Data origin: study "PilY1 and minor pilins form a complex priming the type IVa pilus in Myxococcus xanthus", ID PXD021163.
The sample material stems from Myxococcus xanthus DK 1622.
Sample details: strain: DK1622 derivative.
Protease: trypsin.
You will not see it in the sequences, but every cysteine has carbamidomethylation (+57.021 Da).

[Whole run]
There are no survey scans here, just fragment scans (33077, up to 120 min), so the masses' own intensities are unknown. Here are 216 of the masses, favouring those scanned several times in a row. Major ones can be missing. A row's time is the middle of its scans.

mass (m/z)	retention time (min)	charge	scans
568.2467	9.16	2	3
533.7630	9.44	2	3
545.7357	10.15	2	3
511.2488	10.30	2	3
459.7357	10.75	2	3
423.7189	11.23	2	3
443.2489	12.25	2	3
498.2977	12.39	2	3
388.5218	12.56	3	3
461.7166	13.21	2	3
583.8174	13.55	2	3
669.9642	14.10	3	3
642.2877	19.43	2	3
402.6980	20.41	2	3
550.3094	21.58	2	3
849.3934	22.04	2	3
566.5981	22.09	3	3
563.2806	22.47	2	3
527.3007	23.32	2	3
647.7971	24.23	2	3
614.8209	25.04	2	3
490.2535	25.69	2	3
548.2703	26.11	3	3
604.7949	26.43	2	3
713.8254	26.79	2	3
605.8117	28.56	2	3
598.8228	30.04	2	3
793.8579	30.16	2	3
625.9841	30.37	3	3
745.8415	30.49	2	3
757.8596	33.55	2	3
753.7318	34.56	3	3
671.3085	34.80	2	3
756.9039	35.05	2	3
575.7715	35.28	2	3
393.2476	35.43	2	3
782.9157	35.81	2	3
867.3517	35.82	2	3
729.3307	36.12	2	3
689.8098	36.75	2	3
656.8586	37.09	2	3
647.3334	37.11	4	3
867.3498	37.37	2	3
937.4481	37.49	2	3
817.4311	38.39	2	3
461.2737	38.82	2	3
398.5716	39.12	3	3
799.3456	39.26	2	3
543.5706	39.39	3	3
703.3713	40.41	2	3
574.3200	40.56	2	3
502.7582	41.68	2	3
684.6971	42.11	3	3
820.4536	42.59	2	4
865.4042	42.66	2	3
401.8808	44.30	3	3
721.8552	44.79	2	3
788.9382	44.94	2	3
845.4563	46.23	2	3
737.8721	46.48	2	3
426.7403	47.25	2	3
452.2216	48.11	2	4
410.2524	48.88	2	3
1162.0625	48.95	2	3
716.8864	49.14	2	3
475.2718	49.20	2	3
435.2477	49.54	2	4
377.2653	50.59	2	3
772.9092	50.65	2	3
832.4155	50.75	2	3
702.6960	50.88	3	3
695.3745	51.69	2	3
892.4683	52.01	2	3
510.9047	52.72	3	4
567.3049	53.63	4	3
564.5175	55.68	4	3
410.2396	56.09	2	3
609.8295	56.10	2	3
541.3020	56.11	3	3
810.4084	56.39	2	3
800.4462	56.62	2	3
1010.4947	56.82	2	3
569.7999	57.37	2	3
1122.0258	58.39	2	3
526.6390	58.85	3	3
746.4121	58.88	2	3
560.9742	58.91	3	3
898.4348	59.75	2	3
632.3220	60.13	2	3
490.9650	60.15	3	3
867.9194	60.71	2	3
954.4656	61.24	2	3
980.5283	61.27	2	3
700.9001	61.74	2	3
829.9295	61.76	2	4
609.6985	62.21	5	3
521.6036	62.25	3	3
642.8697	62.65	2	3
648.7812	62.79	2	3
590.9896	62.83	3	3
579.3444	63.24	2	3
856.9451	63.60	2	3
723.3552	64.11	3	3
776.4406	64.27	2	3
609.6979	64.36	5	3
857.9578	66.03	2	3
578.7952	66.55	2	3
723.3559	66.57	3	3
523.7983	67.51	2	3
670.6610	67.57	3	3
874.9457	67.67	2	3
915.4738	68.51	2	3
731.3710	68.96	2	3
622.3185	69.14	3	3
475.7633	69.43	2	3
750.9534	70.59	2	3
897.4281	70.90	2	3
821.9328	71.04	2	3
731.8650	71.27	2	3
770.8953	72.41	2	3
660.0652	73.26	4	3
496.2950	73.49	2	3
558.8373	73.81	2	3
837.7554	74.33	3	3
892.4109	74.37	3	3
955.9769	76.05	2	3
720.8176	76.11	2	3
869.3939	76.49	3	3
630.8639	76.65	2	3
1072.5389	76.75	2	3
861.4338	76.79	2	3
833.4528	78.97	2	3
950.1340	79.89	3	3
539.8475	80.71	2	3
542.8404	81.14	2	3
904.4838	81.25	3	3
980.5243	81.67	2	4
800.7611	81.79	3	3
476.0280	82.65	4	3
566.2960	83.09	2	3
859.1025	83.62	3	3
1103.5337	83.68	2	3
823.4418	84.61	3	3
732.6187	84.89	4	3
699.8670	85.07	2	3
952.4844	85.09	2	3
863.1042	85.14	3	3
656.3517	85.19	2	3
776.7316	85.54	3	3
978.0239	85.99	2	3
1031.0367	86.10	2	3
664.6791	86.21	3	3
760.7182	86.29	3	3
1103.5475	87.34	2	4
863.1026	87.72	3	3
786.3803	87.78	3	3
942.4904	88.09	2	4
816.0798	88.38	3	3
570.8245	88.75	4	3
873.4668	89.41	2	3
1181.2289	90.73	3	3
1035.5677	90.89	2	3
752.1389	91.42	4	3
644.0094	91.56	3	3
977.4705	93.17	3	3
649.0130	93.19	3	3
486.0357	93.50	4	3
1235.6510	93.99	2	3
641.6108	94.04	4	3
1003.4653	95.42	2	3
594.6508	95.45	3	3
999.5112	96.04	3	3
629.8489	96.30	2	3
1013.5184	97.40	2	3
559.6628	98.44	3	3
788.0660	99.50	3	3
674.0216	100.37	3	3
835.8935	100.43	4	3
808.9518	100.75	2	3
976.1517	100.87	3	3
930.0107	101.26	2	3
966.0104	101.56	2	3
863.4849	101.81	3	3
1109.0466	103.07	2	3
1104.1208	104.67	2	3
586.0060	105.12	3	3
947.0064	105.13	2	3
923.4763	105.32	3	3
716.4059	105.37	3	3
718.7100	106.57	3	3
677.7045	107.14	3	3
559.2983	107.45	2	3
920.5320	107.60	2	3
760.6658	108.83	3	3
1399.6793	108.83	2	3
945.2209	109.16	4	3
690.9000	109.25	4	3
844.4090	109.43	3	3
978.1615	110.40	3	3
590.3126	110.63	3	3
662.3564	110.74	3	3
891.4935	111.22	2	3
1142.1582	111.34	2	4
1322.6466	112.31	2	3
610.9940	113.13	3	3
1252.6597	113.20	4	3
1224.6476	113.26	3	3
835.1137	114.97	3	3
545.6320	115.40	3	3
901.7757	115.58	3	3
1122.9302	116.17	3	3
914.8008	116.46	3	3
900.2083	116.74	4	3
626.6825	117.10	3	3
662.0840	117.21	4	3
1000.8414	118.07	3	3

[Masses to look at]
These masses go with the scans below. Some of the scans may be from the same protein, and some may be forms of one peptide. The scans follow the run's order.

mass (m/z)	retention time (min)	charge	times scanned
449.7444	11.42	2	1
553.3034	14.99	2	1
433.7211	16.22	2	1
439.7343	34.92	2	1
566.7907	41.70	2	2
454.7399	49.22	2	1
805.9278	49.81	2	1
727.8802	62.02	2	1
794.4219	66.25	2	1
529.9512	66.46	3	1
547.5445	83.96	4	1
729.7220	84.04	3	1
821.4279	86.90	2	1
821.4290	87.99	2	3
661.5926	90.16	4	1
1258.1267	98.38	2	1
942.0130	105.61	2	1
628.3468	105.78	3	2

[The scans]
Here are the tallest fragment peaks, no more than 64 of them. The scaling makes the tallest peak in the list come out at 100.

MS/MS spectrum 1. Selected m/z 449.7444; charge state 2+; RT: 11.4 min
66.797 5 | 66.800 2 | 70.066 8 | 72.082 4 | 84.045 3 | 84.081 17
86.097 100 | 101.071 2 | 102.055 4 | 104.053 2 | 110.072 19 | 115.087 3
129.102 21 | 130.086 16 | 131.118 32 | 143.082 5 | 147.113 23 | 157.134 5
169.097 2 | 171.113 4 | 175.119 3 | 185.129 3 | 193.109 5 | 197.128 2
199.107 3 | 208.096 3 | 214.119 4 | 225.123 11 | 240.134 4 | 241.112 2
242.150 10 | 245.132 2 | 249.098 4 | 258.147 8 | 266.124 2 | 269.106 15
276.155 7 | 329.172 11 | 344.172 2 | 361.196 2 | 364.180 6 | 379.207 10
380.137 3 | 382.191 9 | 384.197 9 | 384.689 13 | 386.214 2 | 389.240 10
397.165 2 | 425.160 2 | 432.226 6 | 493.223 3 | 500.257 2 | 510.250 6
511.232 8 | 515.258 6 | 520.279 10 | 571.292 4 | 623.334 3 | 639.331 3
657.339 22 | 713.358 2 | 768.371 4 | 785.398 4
Fragment matches: 84.05 -> Imm-E-H2O, 84.08 -> Imm-K-NH3, 86.10 -> Imm-L/I, 101.07 -> Imm-Q, 102.06 -> Imm-E, 104.05 -> Imm-M, 110.07 -> Imm-H, 129.10 -> y1-H2O, 130.09 -> y1-NH3, 147.11 -> y1, 225.12 -> b2-NH3, 241.11 -> HM-CO internal, 242.15 -> b2, 245.13 -> MI internal, 258.15 -> y2-H2O, 266.12 -> QH internal, 269.11 -> HM internal, 276.16 -> y2, 329.17 -> y5^2, 361.20 -> b3-H2O, 379.21 -> b3, 382.19 -> HMI internal, 384.20 -> y6-H2O^2, 384.69 -> y6-NH3^2, 389.24 -> y3, 397.17 -> QHM internal, 493.22 -> b4-NH3, 510.25 -> b4, 511.23 -> HMIE internal, 520.28 -> y4, 623.33 -> b5, 639.33 -> y5-H2O, 657.34 -> y5, 768.37 -> y6-NH3, 785.40 -> y6
ID: LQHMIEK
Match probability: 99%
Next best: none found
From: 3-hydroxyacyl-CoA dehydrogenase (MXAN_5136, Q1D233)

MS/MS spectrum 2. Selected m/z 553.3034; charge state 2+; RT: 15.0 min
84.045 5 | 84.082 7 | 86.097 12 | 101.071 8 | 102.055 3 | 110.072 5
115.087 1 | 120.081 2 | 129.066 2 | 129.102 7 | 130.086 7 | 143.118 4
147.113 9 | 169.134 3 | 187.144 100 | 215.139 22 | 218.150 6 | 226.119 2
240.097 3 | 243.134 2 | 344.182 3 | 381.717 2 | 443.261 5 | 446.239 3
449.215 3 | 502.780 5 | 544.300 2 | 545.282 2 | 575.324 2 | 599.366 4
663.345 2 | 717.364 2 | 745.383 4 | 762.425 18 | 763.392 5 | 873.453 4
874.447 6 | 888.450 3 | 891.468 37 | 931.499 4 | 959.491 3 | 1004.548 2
Fragment matches: 84.05 -> Imm-E-H2O, 84.08 -> Imm-K-NH3, 86.10 -> Imm-L/I, 101.07 -> Imm-Q, 102.06 -> Imm-E, 129.10 -> y1-H2O, 130.09 -> y1-NH3, 147.11 -> y1, 187.14 -> a2, 215.14 -> b2, 218.15 -> y2, 226.12 -> PQ internal, 243.13 -> LE internal, 344.18 -> b3, 381.72 -> y6^2, 443.26 -> y4, 446.24 -> y7^2, 449.22 -> EYR internal, 502.78 -> y8^2, 544.30 -> prec-H2O^2, 545.28 -> YRPQ internal, 599.37 -> y5, 663.35 -> b5, 762.43 -> y6, 873.45 -> y7-H2O, 874.45 -> y7-NH3, 888.45 -> b7, 891.47 -> y7, 931.50 -> a8, 959.49 -> b8, 1004.55 -> y8
ID: TLEYRPQAK
Match probability: 99%
Next best: none found
From: 3-hydroxyacyl-CoA dehydrogenase (MXAN_5136, Q1D233)

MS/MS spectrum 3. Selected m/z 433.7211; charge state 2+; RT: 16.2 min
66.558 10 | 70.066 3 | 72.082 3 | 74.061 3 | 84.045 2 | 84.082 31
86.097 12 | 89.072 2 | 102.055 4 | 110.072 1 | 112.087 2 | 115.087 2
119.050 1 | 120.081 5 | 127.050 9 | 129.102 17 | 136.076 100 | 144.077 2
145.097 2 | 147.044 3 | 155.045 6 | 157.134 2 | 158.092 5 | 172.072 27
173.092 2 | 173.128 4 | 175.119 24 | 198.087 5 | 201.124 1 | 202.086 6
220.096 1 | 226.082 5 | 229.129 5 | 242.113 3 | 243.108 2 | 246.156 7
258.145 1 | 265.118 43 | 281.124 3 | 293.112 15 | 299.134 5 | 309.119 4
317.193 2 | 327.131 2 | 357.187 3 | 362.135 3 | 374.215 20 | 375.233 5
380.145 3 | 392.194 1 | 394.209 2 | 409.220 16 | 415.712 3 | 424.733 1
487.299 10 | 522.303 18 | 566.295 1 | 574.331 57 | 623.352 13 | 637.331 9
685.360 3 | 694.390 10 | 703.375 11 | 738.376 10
Fragment matches: 84.05 -> Imm-E-H2O, 86.10 -> Imm-L/I, 102.06 -> Imm-E, 112.09 -> Imm-R-NH3, 136.08 -> Imm-Y, 158.09 -> y1-NH3, 173.13 -> SL-CO internal, 175.12 -> y1, 201.12 -> SL internal, 229.13 -> y2-NH3, 246.16 -> y2, 258.15 -> SLG internal, 265.12 -> a2, 293.11 -> b2, 317.19 -> y3, 357.19 -> y4-NH3, 362.14 -> b3-H2O, 374.22 -> y4, 380.15 -> b3, 487.30 -> y5, 574.33 -> y6, 685.36 -> y7-H2O, 703.38 -> y7
ID: YESLGAAR
Match probability: 99%
Next best: none found
From: 3-hydroxyacyl-CoA dehydrogenase (MXAN_5136, Q1D233)

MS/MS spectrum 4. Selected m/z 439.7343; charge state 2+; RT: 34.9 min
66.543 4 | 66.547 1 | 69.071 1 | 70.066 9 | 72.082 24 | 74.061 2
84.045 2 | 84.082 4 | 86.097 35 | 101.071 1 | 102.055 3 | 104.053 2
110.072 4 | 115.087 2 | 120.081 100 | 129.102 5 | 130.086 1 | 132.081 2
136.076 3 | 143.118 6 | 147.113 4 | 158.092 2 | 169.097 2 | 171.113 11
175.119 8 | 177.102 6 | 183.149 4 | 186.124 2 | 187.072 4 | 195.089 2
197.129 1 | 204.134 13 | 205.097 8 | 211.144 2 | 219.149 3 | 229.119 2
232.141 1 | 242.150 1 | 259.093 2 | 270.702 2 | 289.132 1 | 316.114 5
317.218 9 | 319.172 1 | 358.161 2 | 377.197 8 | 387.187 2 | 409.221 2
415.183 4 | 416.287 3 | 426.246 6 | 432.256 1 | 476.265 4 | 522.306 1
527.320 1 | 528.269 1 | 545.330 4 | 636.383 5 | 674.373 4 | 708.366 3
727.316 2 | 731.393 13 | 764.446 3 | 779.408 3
Fragment matches: 72.08 -> Imm-V, 84.05 -> Imm-E-H2O, 84.08 -> Imm-K-NH3, 86.10 -> Imm-L/I, 102.06 -> Imm-E, 120.08 -> Imm-F, 129.10 -> y1-H2O, 130.09 -> y1-NH3, 143.12 -> LG-CO internal, 147.11 -> y1, 171.11 -> LG internal, 177.10 -> a2, 186.12 -> y2-H2O, 187.07 -> GE internal, 204.13 -> y2, 205.10 -> b2, 229.12 -> EV internal, 259.09 -> EE internal, 316.11 -> GEE internal, 317.22 -> y3, 358.16 -> EEV internal, 415.18 -> GEEV internal, 416.29 -> y4, 527.32 -> y5-H2O, 545.33 -> y5, 674.37 -> y6, 731.39 -> y7
ID: FGEEVLGK
Match probability: 99%
Next best: none found
From: 3-hydroxyacyl-CoA dehydrogenase (MXAN_5136, Q1D233)

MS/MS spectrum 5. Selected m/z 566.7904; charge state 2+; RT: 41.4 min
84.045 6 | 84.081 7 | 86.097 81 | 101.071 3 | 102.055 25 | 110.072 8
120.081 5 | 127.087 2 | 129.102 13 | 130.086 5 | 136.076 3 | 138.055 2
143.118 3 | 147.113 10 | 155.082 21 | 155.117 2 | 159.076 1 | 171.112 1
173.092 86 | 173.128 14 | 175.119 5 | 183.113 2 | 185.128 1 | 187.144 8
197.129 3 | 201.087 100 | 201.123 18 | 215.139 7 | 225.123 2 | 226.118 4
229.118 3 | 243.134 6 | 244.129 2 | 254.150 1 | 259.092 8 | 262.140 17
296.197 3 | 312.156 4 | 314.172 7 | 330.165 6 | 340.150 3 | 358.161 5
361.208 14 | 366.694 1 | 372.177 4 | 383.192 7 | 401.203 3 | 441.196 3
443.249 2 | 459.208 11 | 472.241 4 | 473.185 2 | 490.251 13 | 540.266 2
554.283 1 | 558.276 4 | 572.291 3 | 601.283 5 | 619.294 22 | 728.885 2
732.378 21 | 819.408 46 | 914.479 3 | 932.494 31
Fragment matches: 84.05 -> Imm-E-H2O, 84.08 -> Imm-K-NH3, 86.10 -> Imm-L/I, 102.06 -> Imm-E, 129.10 -> y1-H2O, 130.09 -> y1-NH3, 147.11 -> y1, 173.09 -> a2, 173.13 -> LS-CO internal, 183.11 -> LS-H2O internal, 201.09 -> b2, 201.12 -> LS internal, 215.14 -> EL-CO internal, 225.12 -> EL-H2O internal, 229.12 -> EV internal, 243.13 -> EL internal, 244.13 -> y2-H2O, 259.09 -> EE internal, 262.14 -> y2, 312.16 -> ELS-H2O internal, 314.17 -> b3, 330.17 -> ELS internal, 340.15 -> EEV-H2O internal, 358.16 -> EEV internal, 361.21 -> y3, 366.69 -> y6^2, 372.18 -> IEE internal, 383.19 -> b4-H2O, 401.20 -> b4, 443.25 -> ELSI internal, 459.21 -> SIEE internal, 472.24 -> y4-H2O, 473.19 -> EEVD internal, 490.25 -> y4, 558.28 -> prec-NH3^2, 601.28 -> y5-H2O, 619.29 -> y5, 732.38 -> y6, 819.41 -> y7, 914.48 -> y8-H2O, 932.49 -> y8
ID: AELSIEEVDK
Match probability: 99%
Next best: none found
From: 3-hydroxyacyl-CoA dehydrogenase (MXAN_5136, Q1D233)

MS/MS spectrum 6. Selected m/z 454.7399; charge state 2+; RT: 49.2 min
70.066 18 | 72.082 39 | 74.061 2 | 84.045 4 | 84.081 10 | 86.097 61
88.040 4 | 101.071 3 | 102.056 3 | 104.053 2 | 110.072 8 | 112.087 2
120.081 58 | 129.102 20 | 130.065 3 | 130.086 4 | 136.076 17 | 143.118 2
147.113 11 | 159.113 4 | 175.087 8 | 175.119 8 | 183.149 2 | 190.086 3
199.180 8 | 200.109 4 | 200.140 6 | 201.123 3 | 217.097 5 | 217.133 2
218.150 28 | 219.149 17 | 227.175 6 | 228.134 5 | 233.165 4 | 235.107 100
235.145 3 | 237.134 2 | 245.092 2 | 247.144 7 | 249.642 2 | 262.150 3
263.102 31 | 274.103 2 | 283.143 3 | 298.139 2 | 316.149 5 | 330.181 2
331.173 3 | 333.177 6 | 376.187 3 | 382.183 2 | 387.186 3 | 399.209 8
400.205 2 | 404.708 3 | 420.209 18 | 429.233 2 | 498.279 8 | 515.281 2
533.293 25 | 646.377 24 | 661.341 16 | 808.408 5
Fragment matches: 84.08 -> Imm-K-NH3, 86.10 -> Imm-L/I, 88.04 -> a1, 120.08 -> Imm-F, 129.10 -> y1-H2O, 130.09 -> y1-NH3, 147.11 -> y1, 199.18 -> LL-CO internal, 200.14 -> y2-H2O, 201.12 -> y2-NH3, 218.15 -> y2, 227.18 -> LL internal, 235.11 -> a2, 245.09 -> b2-H2O, 263.10 -> b2, 274.10 -> SDA internal, 316.15 -> y3-NH3, 333.18 -> y3, 376.19 -> b3, 387.19 -> LSDA internal, 420.21 -> y4, 429.23 -> LLSD internal, 515.28 -> y5-H2O, 533.29 -> y5, 646.38 -> y6
ID: DFLLSDAK
Match probability: 99%
Next best: none found
From: 3-hydroxyacyl-CoA dehydrogenase (MXAN_5136, Q1D233)

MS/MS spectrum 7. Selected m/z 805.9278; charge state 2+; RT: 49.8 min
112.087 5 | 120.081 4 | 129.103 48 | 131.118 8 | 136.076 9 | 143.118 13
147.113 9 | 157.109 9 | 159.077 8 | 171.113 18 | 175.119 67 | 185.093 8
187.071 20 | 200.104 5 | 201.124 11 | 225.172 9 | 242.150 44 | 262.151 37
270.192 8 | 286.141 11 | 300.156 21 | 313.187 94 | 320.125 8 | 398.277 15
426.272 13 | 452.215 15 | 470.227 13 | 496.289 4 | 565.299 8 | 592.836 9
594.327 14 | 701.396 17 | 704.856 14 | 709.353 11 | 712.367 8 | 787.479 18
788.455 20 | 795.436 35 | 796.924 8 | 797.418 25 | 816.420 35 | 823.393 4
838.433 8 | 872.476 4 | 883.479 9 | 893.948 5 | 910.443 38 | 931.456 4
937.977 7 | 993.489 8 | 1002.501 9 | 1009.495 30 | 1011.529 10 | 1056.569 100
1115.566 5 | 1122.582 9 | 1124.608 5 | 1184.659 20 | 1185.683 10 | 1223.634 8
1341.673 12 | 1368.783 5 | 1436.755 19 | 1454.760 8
Fragment matches: 112.09 -> Imm-R-NH3, 157.11 -> y1-H2O, 175.12 -> y1, 270.19 -> b2, 300.16 -> IAD internal, 313.19 -> VVN internal, 496.29 -> b4, 701.40 -> y6, 795.44 -> b7, 796.92 -> prec-H2O^2, 797.42 -> prec-NH3^2, 816.42 -> y7, 931.46 -> y8, 1002.50 -> y9, 1115.57 -> y10, 1341.67 -> y12, 1436.76 -> b13, 1454.76 -> y13
ID: RIPEIADDVVNVDR
Match probability: 99%
Next best: none found
From: 3-hydroxyacyl-CoA dehydrogenase (MXAN_5136, Q1D233)

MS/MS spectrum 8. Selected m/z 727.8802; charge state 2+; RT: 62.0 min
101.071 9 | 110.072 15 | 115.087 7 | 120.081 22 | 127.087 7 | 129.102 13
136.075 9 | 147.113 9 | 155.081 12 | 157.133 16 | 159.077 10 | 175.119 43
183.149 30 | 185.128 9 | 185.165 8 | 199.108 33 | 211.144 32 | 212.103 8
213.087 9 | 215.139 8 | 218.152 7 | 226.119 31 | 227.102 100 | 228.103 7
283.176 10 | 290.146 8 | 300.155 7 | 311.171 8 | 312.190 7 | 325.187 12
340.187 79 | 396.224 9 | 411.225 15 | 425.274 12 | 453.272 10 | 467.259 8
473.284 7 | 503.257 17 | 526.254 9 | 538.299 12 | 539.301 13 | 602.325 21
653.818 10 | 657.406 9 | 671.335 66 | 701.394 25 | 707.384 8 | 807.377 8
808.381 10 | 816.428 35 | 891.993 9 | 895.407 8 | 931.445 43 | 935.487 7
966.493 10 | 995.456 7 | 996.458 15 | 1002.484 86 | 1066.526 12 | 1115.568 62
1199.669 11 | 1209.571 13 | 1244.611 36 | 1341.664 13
Compared with scan 7, the neutral mass is about 156.10 Da lighter. Recurring here: that scan's y1, y6, y7, y8, y9, y10 and y12. Moved by the same mass: scan 7's b4 to 340.19 (b3 here).
Fragment matches: 157.13 -> IA-CO internal, 175.12 -> y1, 183.15 -> a2, 185.13 -> IA internal, 199.11 -> PE-CO internal, 211.14 -> b2, 227.10 -> PE internal, 228.10 -> PE internal+i, 290.15 -> y2, 300.16 -> IAD internal, 312.19 -> a3, 340.19 -> b3, 411.23 -> PEIA internal, 425.27 -> a4, 453.27 -> b4, 503.26 -> y4, 526.25 -> PEIAD internal, 602.33 -> y5, 671.34 -> y12^2, 701.39 -> y6, 816.43 -> y7, 931.45 -> y8, 1002.48 -> y9, 1115.57 -> y10, 1244.61 -> y11, 1341.66 -> y12
ID: IPEIADDVVNVDR
Match probability: 99%
Next best: none found
From: 3-hydroxyacyl-CoA dehydrogenase (MXAN_5136, Q1D233)

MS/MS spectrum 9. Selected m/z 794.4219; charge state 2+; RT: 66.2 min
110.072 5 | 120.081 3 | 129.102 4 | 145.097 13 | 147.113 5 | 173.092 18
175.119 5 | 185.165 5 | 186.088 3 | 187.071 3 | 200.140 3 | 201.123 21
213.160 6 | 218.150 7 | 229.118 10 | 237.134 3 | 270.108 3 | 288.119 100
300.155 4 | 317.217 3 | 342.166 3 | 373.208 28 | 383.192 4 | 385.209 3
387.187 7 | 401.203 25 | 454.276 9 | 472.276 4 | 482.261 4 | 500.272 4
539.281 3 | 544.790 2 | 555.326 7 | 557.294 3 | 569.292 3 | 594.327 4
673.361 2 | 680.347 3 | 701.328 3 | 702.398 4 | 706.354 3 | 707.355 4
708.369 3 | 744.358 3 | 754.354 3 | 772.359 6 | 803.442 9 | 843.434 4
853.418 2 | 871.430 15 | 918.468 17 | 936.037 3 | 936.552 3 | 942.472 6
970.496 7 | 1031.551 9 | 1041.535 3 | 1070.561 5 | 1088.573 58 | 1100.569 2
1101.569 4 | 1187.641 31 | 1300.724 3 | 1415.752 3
Fragment matches: 110.07 -> Imm-H, 120.08 -> Imm-F, 129.10 -> y1-H2O, 145.10 -> a2, 147.11 -> y1, 173.09 -> b2, 185.17 -> IV-CO internal, 187.07 -> AD internal, 200.14 -> y2-H2O, 201.12 -> y2-NH3, 213.16 -> IV internal, 218.15 -> y2, 229.12 -> DI internal, 237.13 -> HV internal, 270.11 -> b3-H2O, 288.12 -> b3, 300.16 -> ADI internal, 317.22 -> y3, 373.21 -> a4, 383.19 -> b4-H2O, 385.21 -> DIVG internal, 387.19 -> GLDT internal, 401.20 -> b4, 454.28 -> y4, 472.28 -> a5, 482.26 -> b5-H2O, 500.27 -> b5, 539.28 -> b6-H2O, 544.79 -> y10^2, 555.33 -> y5, 557.29 -> b6, 594.33 -> y11^2, 702.40 -> y6, 803.44 -> y7, 918.47 -> y8, 1031.55 -> y9, 1070.56 -> y10-H2O, 1088.57 -> y10, 1187.64 -> y11, 1300.72 -> y12, 1415.75 -> y13
ID: TADIVGLDTFTHVAK
Match probability: 99%
Next best: none found
From: 3-hydroxyacyl-CoA dehydrogenase (MXAN_5136, Q1D233)

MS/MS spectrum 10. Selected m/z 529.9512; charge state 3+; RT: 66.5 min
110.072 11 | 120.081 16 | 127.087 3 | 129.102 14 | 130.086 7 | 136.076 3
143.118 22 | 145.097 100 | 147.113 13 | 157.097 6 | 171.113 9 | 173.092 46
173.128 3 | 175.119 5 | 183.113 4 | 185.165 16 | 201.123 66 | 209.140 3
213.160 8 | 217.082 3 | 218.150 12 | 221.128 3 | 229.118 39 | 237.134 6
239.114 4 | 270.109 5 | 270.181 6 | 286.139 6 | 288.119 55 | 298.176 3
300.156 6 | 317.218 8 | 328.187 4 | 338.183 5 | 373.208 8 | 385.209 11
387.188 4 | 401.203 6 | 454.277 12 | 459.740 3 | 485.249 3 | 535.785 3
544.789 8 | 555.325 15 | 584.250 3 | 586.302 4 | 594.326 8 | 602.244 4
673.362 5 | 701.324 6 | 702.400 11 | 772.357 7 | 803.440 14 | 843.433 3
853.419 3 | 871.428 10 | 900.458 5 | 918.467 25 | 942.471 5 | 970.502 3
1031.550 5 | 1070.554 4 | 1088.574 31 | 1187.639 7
Same neutral mass as scan 9, at another charge and at about the same time. The peaks in common include that scan's y6, y7, y8, y9, y10, y10^2, y11 and y11^2.
Fragment matches: 110.07 -> Imm-H, 120.08 -> Imm-F, 129.10 -> y1-H2O, 130.09 -> y1-NH3, 143.12 -> GL-CO internal, 145.10 -> a2, 147.11 -> y1, 157.10 -> VG internal, 171.11 -> GL internal, 173.09 -> b2, 185.17 -> IV-CO internal, 201.12 -> y2-NH3, 209.14 -> HV-CO internal, 213.16 -> IV internal, 217.08 -> DT internal, 218.15 -> y2, 229.12 -> DI internal, 237.13 -> HV internal, 239.11 -> TH internal, 270.11 -> b3-H2O, 270.18 -> IVG internal, 286.14 -> GLD internal, 288.12 -> b3, 300.16 -> ADI internal, 317.22 -> y3, 328.19 -> DIV internal, 338.18 -> THV internal, 373.21 -> a4, 385.21 -> DIVG internal, 387.19 -> GLDT internal, 401.20 -> b4, 454.28 -> y4, 459.74 -> y8^2, 485.25 -> FTHV internal, 535.79 -> y10-H2O^2, 544.79 -> y10^2, 555.33 -> y5, 594.33 -> y11^2, 702.40 -> y6, 803.44 -> y7, 900.46 -> y8-H2O, 918.47 -> y8, 1031.55 -> y9, 1070.55 -> y10-H2O, 1088.57 -> y10, 1187.64 -> y11
ID: TADIVGLDTFTHVAK
Match probability: 99%
Next best: none found
From: 3-hydroxyacyl-CoA dehydrogenase (MXAN_5136, Q1D233)

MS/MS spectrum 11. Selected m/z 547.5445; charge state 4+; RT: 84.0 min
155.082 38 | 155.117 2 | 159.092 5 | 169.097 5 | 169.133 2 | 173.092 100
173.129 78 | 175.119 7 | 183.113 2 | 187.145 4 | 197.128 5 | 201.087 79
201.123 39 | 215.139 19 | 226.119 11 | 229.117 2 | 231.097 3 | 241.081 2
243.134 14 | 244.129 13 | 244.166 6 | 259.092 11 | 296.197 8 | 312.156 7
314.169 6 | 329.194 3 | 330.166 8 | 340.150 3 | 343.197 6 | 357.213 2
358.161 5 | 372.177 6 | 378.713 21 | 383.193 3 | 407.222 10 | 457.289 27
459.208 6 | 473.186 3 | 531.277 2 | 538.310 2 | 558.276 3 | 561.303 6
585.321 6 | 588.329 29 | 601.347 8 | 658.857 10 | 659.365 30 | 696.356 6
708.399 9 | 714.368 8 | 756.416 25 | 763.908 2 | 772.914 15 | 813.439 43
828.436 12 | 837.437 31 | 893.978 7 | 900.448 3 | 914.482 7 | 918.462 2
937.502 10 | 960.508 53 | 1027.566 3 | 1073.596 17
Against scan 5, the neutral mass is about 1054.58 Da heavier. Recurring here: scan 5's b2 and b3. Moved by the same mass, divided by the ion's charge: that scan's y6^2 to 893.98 (y16^2 here).
Fragment matches: 155.08 -> GP internal, 169.10 -> PA internal, 173.09 -> a2, 173.13 -> LS-CO internal, 183.11 -> LS-H2O internal, 201.09 -> b2, 201.12 -> LS internal, 215.14 -> EL-CO internal, 226.12 -> GPA internal, 229.12 -> EV internal, 231.10 -> EE-CO internal, 241.08 -> EE-H2O internal, 243.13 -> EL internal, 244.13 -> DK internal, 244.17 -> y2, 259.09 -> EE internal, 312.16 -> ELS-H2O internal, 314.17 -> b3, 330.17 -> ELS internal, 340.15 -> EEV-H2O internal, 343.20 -> VDK internal, 357.21 -> DKI internal, 358.16 -> EEV internal, 372.18 -> IEE internal, 378.71 -> y7^2, 383.19 -> b4-H2O, 407.22 -> y8^2, 457.29 -> y4, 459.21 -> SIEE internal, 473.19 -> EEVD internal, 588.33 -> y5, 601.35 -> y11^2, 658.86 -> y12^2, 659.37 -> y6, 708.40 -> y13^2, 756.42 -> y7, 763.91 -> y14-H2O^2, 772.91 -> y14^2, 813.44 -> y8, 828.44 -> y15-H2O^2, 837.44 -> y15^2, 893.98 -> y16^2, 937.50 -> y17^2, 960.51 -> y9, 1073.60 -> y10
ID: AELSIEEVDKIFGPAMGRPK
Match probability: 99%
Next best: none found
From: 3-hydroxyacyl-CoA dehydrogenase (MXAN_5136, Q1D233)

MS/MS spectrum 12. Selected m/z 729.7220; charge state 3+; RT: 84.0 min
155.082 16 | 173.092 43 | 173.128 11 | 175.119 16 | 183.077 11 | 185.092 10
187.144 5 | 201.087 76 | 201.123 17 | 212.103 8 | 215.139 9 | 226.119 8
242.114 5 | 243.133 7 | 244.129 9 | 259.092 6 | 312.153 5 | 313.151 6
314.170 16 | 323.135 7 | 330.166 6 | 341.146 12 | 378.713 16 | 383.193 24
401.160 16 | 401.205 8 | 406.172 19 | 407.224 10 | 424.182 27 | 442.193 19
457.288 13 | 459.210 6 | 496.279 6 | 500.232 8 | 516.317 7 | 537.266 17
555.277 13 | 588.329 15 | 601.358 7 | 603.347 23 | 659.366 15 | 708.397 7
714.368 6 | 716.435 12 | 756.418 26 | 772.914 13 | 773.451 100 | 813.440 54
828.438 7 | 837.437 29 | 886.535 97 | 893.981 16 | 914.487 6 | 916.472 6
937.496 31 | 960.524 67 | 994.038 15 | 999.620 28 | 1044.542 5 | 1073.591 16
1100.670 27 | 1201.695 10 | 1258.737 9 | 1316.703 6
Same neutral mass as scan 11, at another charge and at about the same time. The peaks in common include that scan's y8, y8^2, y10, y13^2, y14^2, y15^2, y16^2 and y17^2.
Fragment matches: 155.08 -> GP internal, 173.09 -> a2, 173.13 -> LS-CO internal, 183.08 -> b2-H2O, 201.09 -> b2, 201.12 -> LS internal, 215.14 -> EL-CO internal, 226.12 -> GPA internal, 243.13 -> EL internal, 244.13 -> DK internal, 259.09 -> EE internal, 312.15 -> ELS-H2O internal, 314.17 -> b3, 330.17 -> ELS internal, 378.71 -> y7^2, 383.19 -> b4-H2O, 401.21 -> b4, 407.22 -> y8^2, 457.29 -> y4, 459.21 -> SIEE internal, 496.28 -> b5-H2O, 588.33 -> y5, 659.37 -> y6, 708.40 -> y13^2, 756.42 -> y7, 772.91 -> y14^2, 813.44 -> y8, 828.44 -> y15-H2O^2, 837.44 -> y15^2, 893.98 -> y16^2, 937.50 -> y17^2, 994.04 -> y18^2, 1073.59 -> y10, 1201.70 -> y11, 1316.70 -> y12
ID: AELSIEEVDKIFGPAMGRPK
Match probability: 99%
Next best: none found
From: 3-hydroxyacyl-CoA dehydrogenase (MXAN_5136, Q1D233)
Looks chimeric with: EAGTTILGLSEVIR (2+), giving 175.12 -> y1, 516.32 -> y4, 603.35 -> y5, 716.44 -> y6, 773.45 -> y7, 886.54 -> y8, 999.62 -> y9, 1100.67 -> y10, 1258.74 -> y12

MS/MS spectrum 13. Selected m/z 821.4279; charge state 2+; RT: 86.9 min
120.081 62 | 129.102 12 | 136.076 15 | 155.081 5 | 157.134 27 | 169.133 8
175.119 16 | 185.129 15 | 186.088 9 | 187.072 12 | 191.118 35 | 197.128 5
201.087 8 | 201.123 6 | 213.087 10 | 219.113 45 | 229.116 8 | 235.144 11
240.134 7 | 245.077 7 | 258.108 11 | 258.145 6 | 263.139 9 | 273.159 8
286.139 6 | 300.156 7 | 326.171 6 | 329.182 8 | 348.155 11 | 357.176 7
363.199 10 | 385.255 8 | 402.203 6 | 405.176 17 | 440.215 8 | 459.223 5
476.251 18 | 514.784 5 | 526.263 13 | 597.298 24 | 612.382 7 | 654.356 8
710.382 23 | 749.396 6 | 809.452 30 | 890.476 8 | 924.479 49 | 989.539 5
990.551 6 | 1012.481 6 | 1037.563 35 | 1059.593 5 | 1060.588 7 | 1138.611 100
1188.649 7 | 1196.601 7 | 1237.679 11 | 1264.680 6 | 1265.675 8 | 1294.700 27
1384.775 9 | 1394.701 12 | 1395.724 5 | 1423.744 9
Fragment matches: 120.08 -> Imm-F, 136.08 -> Imm-Y, 157.13 -> LA-CO internal, 175.12 -> y1, 185.13 -> LA internal, 187.07 -> EG internal, 191.12 -> a2, 201.09 -> AE internal, 201.12 -> VT internal, 219.11 -> b2, 240.13 -> GVT-H2O internal, 258.11 -> AEG internal, 258.15 -> GVT internal, 286.14 -> EGV internal, 348.16 -> b3, 357.18 -> AEGV internal, 363.20 -> y3, 405.18 -> b4, 526.26 -> y4, 597.30 -> y5, 710.38 -> y6, 809.45 -> y7, 924.48 -> y8, 1037.56 -> y9, 1138.61 -> y10, 1237.68 -> y11, 1294.70 -> y12, 1423.74 -> y13
ID: FAEGVTLDVLAYTSR
Match probability: 99%
Next best: none found
From: 3-hydroxyacyl-CoA dehydrogenase (MXAN_5136, Q1D233)

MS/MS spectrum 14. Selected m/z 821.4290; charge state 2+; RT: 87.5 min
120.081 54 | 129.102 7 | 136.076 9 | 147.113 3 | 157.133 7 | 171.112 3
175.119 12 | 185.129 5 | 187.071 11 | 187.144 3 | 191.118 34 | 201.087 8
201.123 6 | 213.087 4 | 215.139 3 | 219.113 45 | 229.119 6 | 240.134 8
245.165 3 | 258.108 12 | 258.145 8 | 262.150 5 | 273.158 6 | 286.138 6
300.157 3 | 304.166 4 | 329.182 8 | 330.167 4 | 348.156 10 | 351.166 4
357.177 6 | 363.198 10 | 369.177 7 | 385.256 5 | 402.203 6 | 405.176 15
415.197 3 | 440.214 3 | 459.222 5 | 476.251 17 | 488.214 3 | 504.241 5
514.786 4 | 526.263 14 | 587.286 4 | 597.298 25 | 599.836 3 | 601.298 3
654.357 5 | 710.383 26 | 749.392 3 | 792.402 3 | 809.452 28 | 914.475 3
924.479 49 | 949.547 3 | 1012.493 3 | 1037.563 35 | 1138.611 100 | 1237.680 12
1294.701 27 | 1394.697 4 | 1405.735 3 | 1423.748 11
Same precursor as scan 13. The peaks in common include scan 13's y6, y7, y8, y9, y10, y11, y12 and y13.
Fragment matches: 120.08 -> Imm-F, 136.08 -> Imm-Y, 157.13 -> LA-CO internal, 175.12 -> y1, 185.13 -> LA internal, 187.07 -> EG internal, 187.14 -> TL-CO internal, 191.12 -> a2, 201.09 -> AE internal, 201.12 -> VT internal, 215.14 -> TL internal, 219.11 -> b2, 229.12 -> LD internal, 240.13 -> GVT-H2O internal, 258.11 -> AEG internal, 258.15 -> GVT internal, 262.15 -> y2, 286.14 -> EGV internal, 330.17 -> TLD internal, 348.16 -> b3, 357.18 -> AEGV internal, 363.20 -> y3, 405.18 -> b4, 476.25 -> a5, 504.24 -> b5, 526.26 -> y4, 587.29 -> b6-H2O, 597.30 -> y5, 710.38 -> y6, 809.45 -> y7, 924.48 -> y8, 1037.56 -> y9, 1138.61 -> y10, 1237.68 -> y11, 1294.70 -> y12, 1405.74 -> y13-H2O, 1423.75 -> y13
ID: FAEGVTLDVLAYTSR
Match probability: 99%
Next best: none found
From: 3-hydroxyacyl-CoA dehydrogenase (MXAN_5136, Q1D233)

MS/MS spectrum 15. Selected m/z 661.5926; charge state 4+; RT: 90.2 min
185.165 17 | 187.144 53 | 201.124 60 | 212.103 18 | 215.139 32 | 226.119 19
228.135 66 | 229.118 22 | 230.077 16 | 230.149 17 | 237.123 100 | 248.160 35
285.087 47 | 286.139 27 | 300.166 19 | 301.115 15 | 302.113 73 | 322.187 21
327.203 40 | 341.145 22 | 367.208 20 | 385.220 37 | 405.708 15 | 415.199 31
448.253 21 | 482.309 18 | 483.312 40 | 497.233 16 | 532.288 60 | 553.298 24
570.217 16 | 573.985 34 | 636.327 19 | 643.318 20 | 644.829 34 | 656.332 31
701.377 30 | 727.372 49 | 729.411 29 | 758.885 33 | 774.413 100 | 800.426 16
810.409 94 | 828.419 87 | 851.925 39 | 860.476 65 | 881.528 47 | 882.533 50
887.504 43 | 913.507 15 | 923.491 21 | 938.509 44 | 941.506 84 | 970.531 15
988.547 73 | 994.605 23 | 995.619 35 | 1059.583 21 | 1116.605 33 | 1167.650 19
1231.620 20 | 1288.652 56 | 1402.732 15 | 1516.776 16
Fragment matches: 187.14 -> TL-CO internal, 201.12 -> DL-CO internal, 215.14 -> TL internal, 229.12 -> DL internal, 230.08 -> ND internal, 230.15 -> y2-H2O, 248.16 -> y2, 286.14 -> DLG internal, 301.12 -> GDGA internal, 302.11 -> WD internal, 367.21 -> y3-H2O, 385.22 -> y3, 405.71 -> b9-H2O^2, 415.20 -> LWD internal, 532.29 -> y4, 643.32 -> y5-H2O, 644.83 -> y12^2, 656.33 -> b7, 701.38 -> y13^2, 727.37 -> b8, 758.89 -> y14^2, 774.41 -> y6, 800.43 -> a9, 810.41 -> b9-H2O, 828.42 -> b9, 851.93 -> y15^2, 887.50 -> y7, 913.51 -> a10, 923.49 -> b10-H2O, 941.51 -> b10, 970.53 -> y8-H2O, 988.55 -> y8, 1059.58 -> y9, 1116.61 -> y10, 1231.62 -> y11, 1288.65 -> y12, 1516.78 -> y14
ID: KIAGNDGATLWDLGDGATLLEFHTK
Match probability: 99%
Next best: none found
From: 3-hydroxyacyl-CoA dehydrogenase (MXAN_5136, Q1D233)

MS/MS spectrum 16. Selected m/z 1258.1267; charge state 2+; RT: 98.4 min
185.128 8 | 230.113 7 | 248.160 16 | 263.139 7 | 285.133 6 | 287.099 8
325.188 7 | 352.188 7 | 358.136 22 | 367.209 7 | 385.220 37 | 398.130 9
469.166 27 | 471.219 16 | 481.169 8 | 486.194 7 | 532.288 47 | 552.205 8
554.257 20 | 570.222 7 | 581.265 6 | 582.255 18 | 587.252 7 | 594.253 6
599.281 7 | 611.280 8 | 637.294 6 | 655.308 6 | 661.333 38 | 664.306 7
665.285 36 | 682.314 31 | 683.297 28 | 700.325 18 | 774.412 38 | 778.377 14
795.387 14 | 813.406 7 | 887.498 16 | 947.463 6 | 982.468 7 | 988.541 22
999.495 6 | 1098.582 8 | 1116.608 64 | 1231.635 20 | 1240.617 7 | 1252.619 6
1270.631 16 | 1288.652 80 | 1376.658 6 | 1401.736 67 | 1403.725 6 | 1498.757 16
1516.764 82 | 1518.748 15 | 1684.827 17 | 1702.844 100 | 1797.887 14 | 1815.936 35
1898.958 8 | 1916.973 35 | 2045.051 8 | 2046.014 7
Relative to scan 15, the neutral mass is about 128.10 Da lighter. Recurring here: that scan's y4, y6, y7, y8, y10, y11, y12 and y14. Shifted by that mass: that scan's b8 to 599.28 (b7 here), b9 to 700.33 (b8 here), b10 to 813.41 (b9 here).
Fragment matches: 185.13 -> b2, 230.11 -> GAT internal, 248.16 -> y2, 285.13 -> FH internal, 287.10 -> GND internal, 358.14 -> AGND internal, 367.21 -> y3-H2O, 385.22 -> y3, 471.22 -> b5, 532.29 -> y4, 581.27 -> b7-H2O, 582.26 -> b7-NH3, 599.28 -> b7, 661.33 -> y5, 682.31 -> b8-H2O, 683.30 -> b8-NH3, 700.33 -> b8, 774.41 -> y6, 813.41 -> b9, 887.50 -> y7, 982.47 -> b10-NH3, 988.54 -> y8, 999.50 -> b10, 1098.58 -> y10-H2O, 1116.61 -> y10, 1231.64 -> y11, 1270.63 -> y12-H2O, 1288.65 -> y12, 1401.74 -> y13, 1498.76 -> y14-H2O, 1516.76 -> y14, 1684.83 -> y15-H2O, 1702.84 -> y15, 1815.94 -> y16, 1898.96 -> y17-H2O, 1916.97 -> y17, 2045.05 -> y19
ID: IAGNDGATLWDLGDGATLLEFHTK
Match probability: 99%
Next best: none found
From: 3-hydroxyacyl-CoA dehydrogenase (MXAN_5136, Q1D233)

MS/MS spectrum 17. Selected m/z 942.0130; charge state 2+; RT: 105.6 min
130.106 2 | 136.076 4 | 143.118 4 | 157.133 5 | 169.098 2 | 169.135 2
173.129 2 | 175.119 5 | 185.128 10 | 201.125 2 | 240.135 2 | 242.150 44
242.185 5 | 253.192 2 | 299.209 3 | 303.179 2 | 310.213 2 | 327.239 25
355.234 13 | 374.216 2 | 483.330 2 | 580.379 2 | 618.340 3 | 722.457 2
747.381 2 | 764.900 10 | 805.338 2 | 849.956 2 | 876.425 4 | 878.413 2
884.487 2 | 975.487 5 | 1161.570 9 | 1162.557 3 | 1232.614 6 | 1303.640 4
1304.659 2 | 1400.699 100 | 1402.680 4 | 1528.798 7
Fragment matches: 157.13 -> a2, 169.10 -> PA internal, 175.12 -> y1, 185.13 -> b2, 240.14 -> PAA internal, 242.15 -> b3, 242.19 -> LK internal, 299.21 -> GLK internal, 303.18 -> y3, 327.24 -> a4, 355.23 -> b4, 374.22 -> y4, 483.33 -> b5, 580.38 -> b6, 618.34 -> y6, 722.46 -> b8, 747.38 -> y7, 764.90 -> y14^2, 849.96 -> y16^2, 876.43 -> y8, 975.49 -> y9, 1161.57 -> y10, 1232.61 -> y11, 1303.64 -> y12, 1400.70 -> y13, 1528.80 -> y14
ID: ALGLKPAAWVEEMLAAGR
Match probability: 99%
Next best: none found
From: 3-hydroxyacyl-CoA dehydrogenase (MXAN_5136, Q1D233)

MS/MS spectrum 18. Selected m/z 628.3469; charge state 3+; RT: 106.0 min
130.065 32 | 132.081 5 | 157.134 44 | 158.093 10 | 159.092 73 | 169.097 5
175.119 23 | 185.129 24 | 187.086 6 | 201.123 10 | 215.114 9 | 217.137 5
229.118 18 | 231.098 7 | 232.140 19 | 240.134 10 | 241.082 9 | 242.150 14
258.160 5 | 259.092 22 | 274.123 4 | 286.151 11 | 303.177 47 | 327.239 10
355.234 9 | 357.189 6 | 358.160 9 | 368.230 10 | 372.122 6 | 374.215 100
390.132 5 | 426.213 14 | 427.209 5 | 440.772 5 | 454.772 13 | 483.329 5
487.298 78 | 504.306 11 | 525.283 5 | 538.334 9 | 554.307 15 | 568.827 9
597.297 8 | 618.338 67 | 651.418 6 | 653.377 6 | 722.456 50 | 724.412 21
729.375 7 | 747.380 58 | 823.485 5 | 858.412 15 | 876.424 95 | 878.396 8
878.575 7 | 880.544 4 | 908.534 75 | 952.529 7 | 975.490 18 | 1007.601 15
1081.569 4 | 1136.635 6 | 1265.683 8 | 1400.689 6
Same neutral mass as scan 17, in a different charge state and at about the same time. Recurring here: scan 17's y1, y3, y4, y6, y7, y8, y9 and y13.
Fragment matches: 157.13 -> a2, 158.09 -> y1-NH3, 159.09 -> Imm-W, 169.10 -> PA internal, 175.12 -> y1, 185.13 -> b2, 201.12 -> VE-CO internal, 215.11 -> y2-NH3, 229.12 -> VE internal, 231.10 -> EE-CO internal, 232.14 -> y2, 240.13 -> PAA internal, 241.08 -> EE-H2O internal, 242.15 -> b3, 259.09 -> EE internal, 286.15 -> y3-NH3, 303.18 -> y3, 327.24 -> a4, 355.23 -> b4, 357.19 -> y4-NH3, 358.16 -> VEE internal, 368.23 -> KPAA internal, 372.12 -> EEM-H2O internal, 374.22 -> y4, 390.13 -> EEM internal, 426.21 -> PAAW internal, 454.77 -> b9^2, 483.33 -> b5, 487.30 -> y5, 504.31 -> b10^2, 525.28 -> PAAWV internal, 568.83 -> b11^2, 618.34 -> y6, 651.42 -> b7, 722.46 -> b8, 729.38 -> y7-H2O, 747.38 -> y7, 858.41 -> y8-H2O, 876.42 -> y8, 880.54 -> a9, 908.53 -> b9, 975.49 -> y9, 1007.60 -> b10, 1136.64 -> b11, 1265.68 -> b12, 1400.69 -> y13
ID: ALGLKPAAWVEEMLAAGR
Match probability: 99%
Next best: none found
From: 3-hydroxyacyl-CoA dehydrogenase (MXAN_5136, Q1D233)

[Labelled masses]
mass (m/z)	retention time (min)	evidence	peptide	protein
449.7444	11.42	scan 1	LQHMIEK	3-hydroxyacyl-CoA dehydrogenase (Q1D233)
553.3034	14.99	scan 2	TLEYRPQAK	3-hydroxyacyl-CoA dehydrogenase (Q1D233)
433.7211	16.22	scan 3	YESLGAAR	3-hydroxyacyl-CoA dehydrogenase (Q1D233)
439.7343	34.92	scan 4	FGEEVLGK	3-hydroxyacyl-CoA dehydrogenase (Q1D233)
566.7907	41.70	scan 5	AELSIEEVDK	3-hydroxyacyl-CoA dehydrogenase (Q1D233)
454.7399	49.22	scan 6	DFLLSDAK	3-hydroxyacyl-CoA dehydrogenase (Q1D233)
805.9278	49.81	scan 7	RIPEIADDVVNVDR	3-hydroxyacyl-CoA dehydrogenase (Q1D233)
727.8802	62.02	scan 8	IPEIADDVVNVDR	3-hydroxyacyl-CoA dehydrogenase (Q1D233)
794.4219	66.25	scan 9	TADIVGLDTFTHVAK	3-hydroxyacyl-CoA dehydrogenase (Q1D233)
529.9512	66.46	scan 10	TADIVGLDTFTHVAK	3-hydroxyacyl-CoA dehydrogenase (Q1D233)
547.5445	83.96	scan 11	AELSIEEVDKIFGPAMGRPK	3-hydroxyacyl-CoA dehydrogenase (Q1D233)
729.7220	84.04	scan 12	AELSIEEVDKIFGPAMGRPK	3-hydroxyacyl-CoA dehydrogenase (Q1D233)
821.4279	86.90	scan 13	FAEGVTLDVLAYTSR	3-hydroxyacyl-CoA dehydrogenase (Q1D233)
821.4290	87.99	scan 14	FAEGVTLDVLAYTSR	3-hydroxyacyl-CoA dehydrogenase (Q1D233)
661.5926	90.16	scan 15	KIAGNDGATLWDLGDGATLLEFHTK	3-hydroxyacyl-CoA dehydrogenase (Q1D233)
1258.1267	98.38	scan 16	IAGNDGATLWDLGDGATLLEFHTK	3-hydroxyacyl-CoA dehydrogenase (Q1D233)
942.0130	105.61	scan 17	ALGLKPAAWVEEMLAAGR	3-hydroxyacyl-CoA dehydrogenase (Q1D233)
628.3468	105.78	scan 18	ALGLKPAAWVEEMLAAGR	3-hydroxyacyl-CoA dehydrogenase (Q1D233)

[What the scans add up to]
- Scans 1, 2, 3, 4, 5, 6, 7, 8, 9, 10, 11, 12, 13, 14, 15, 16, 17 and 18: 14 peptides of 3-hydroxyacyl-CoA dehydrogenase (MXAN_5136, Q1D233). These scans cover residues 185-192, 223-242, 248-262, 315-323, 326-333, 355-383, 413-430, 472-496, 678-685 and 780-786 of its 792 residues.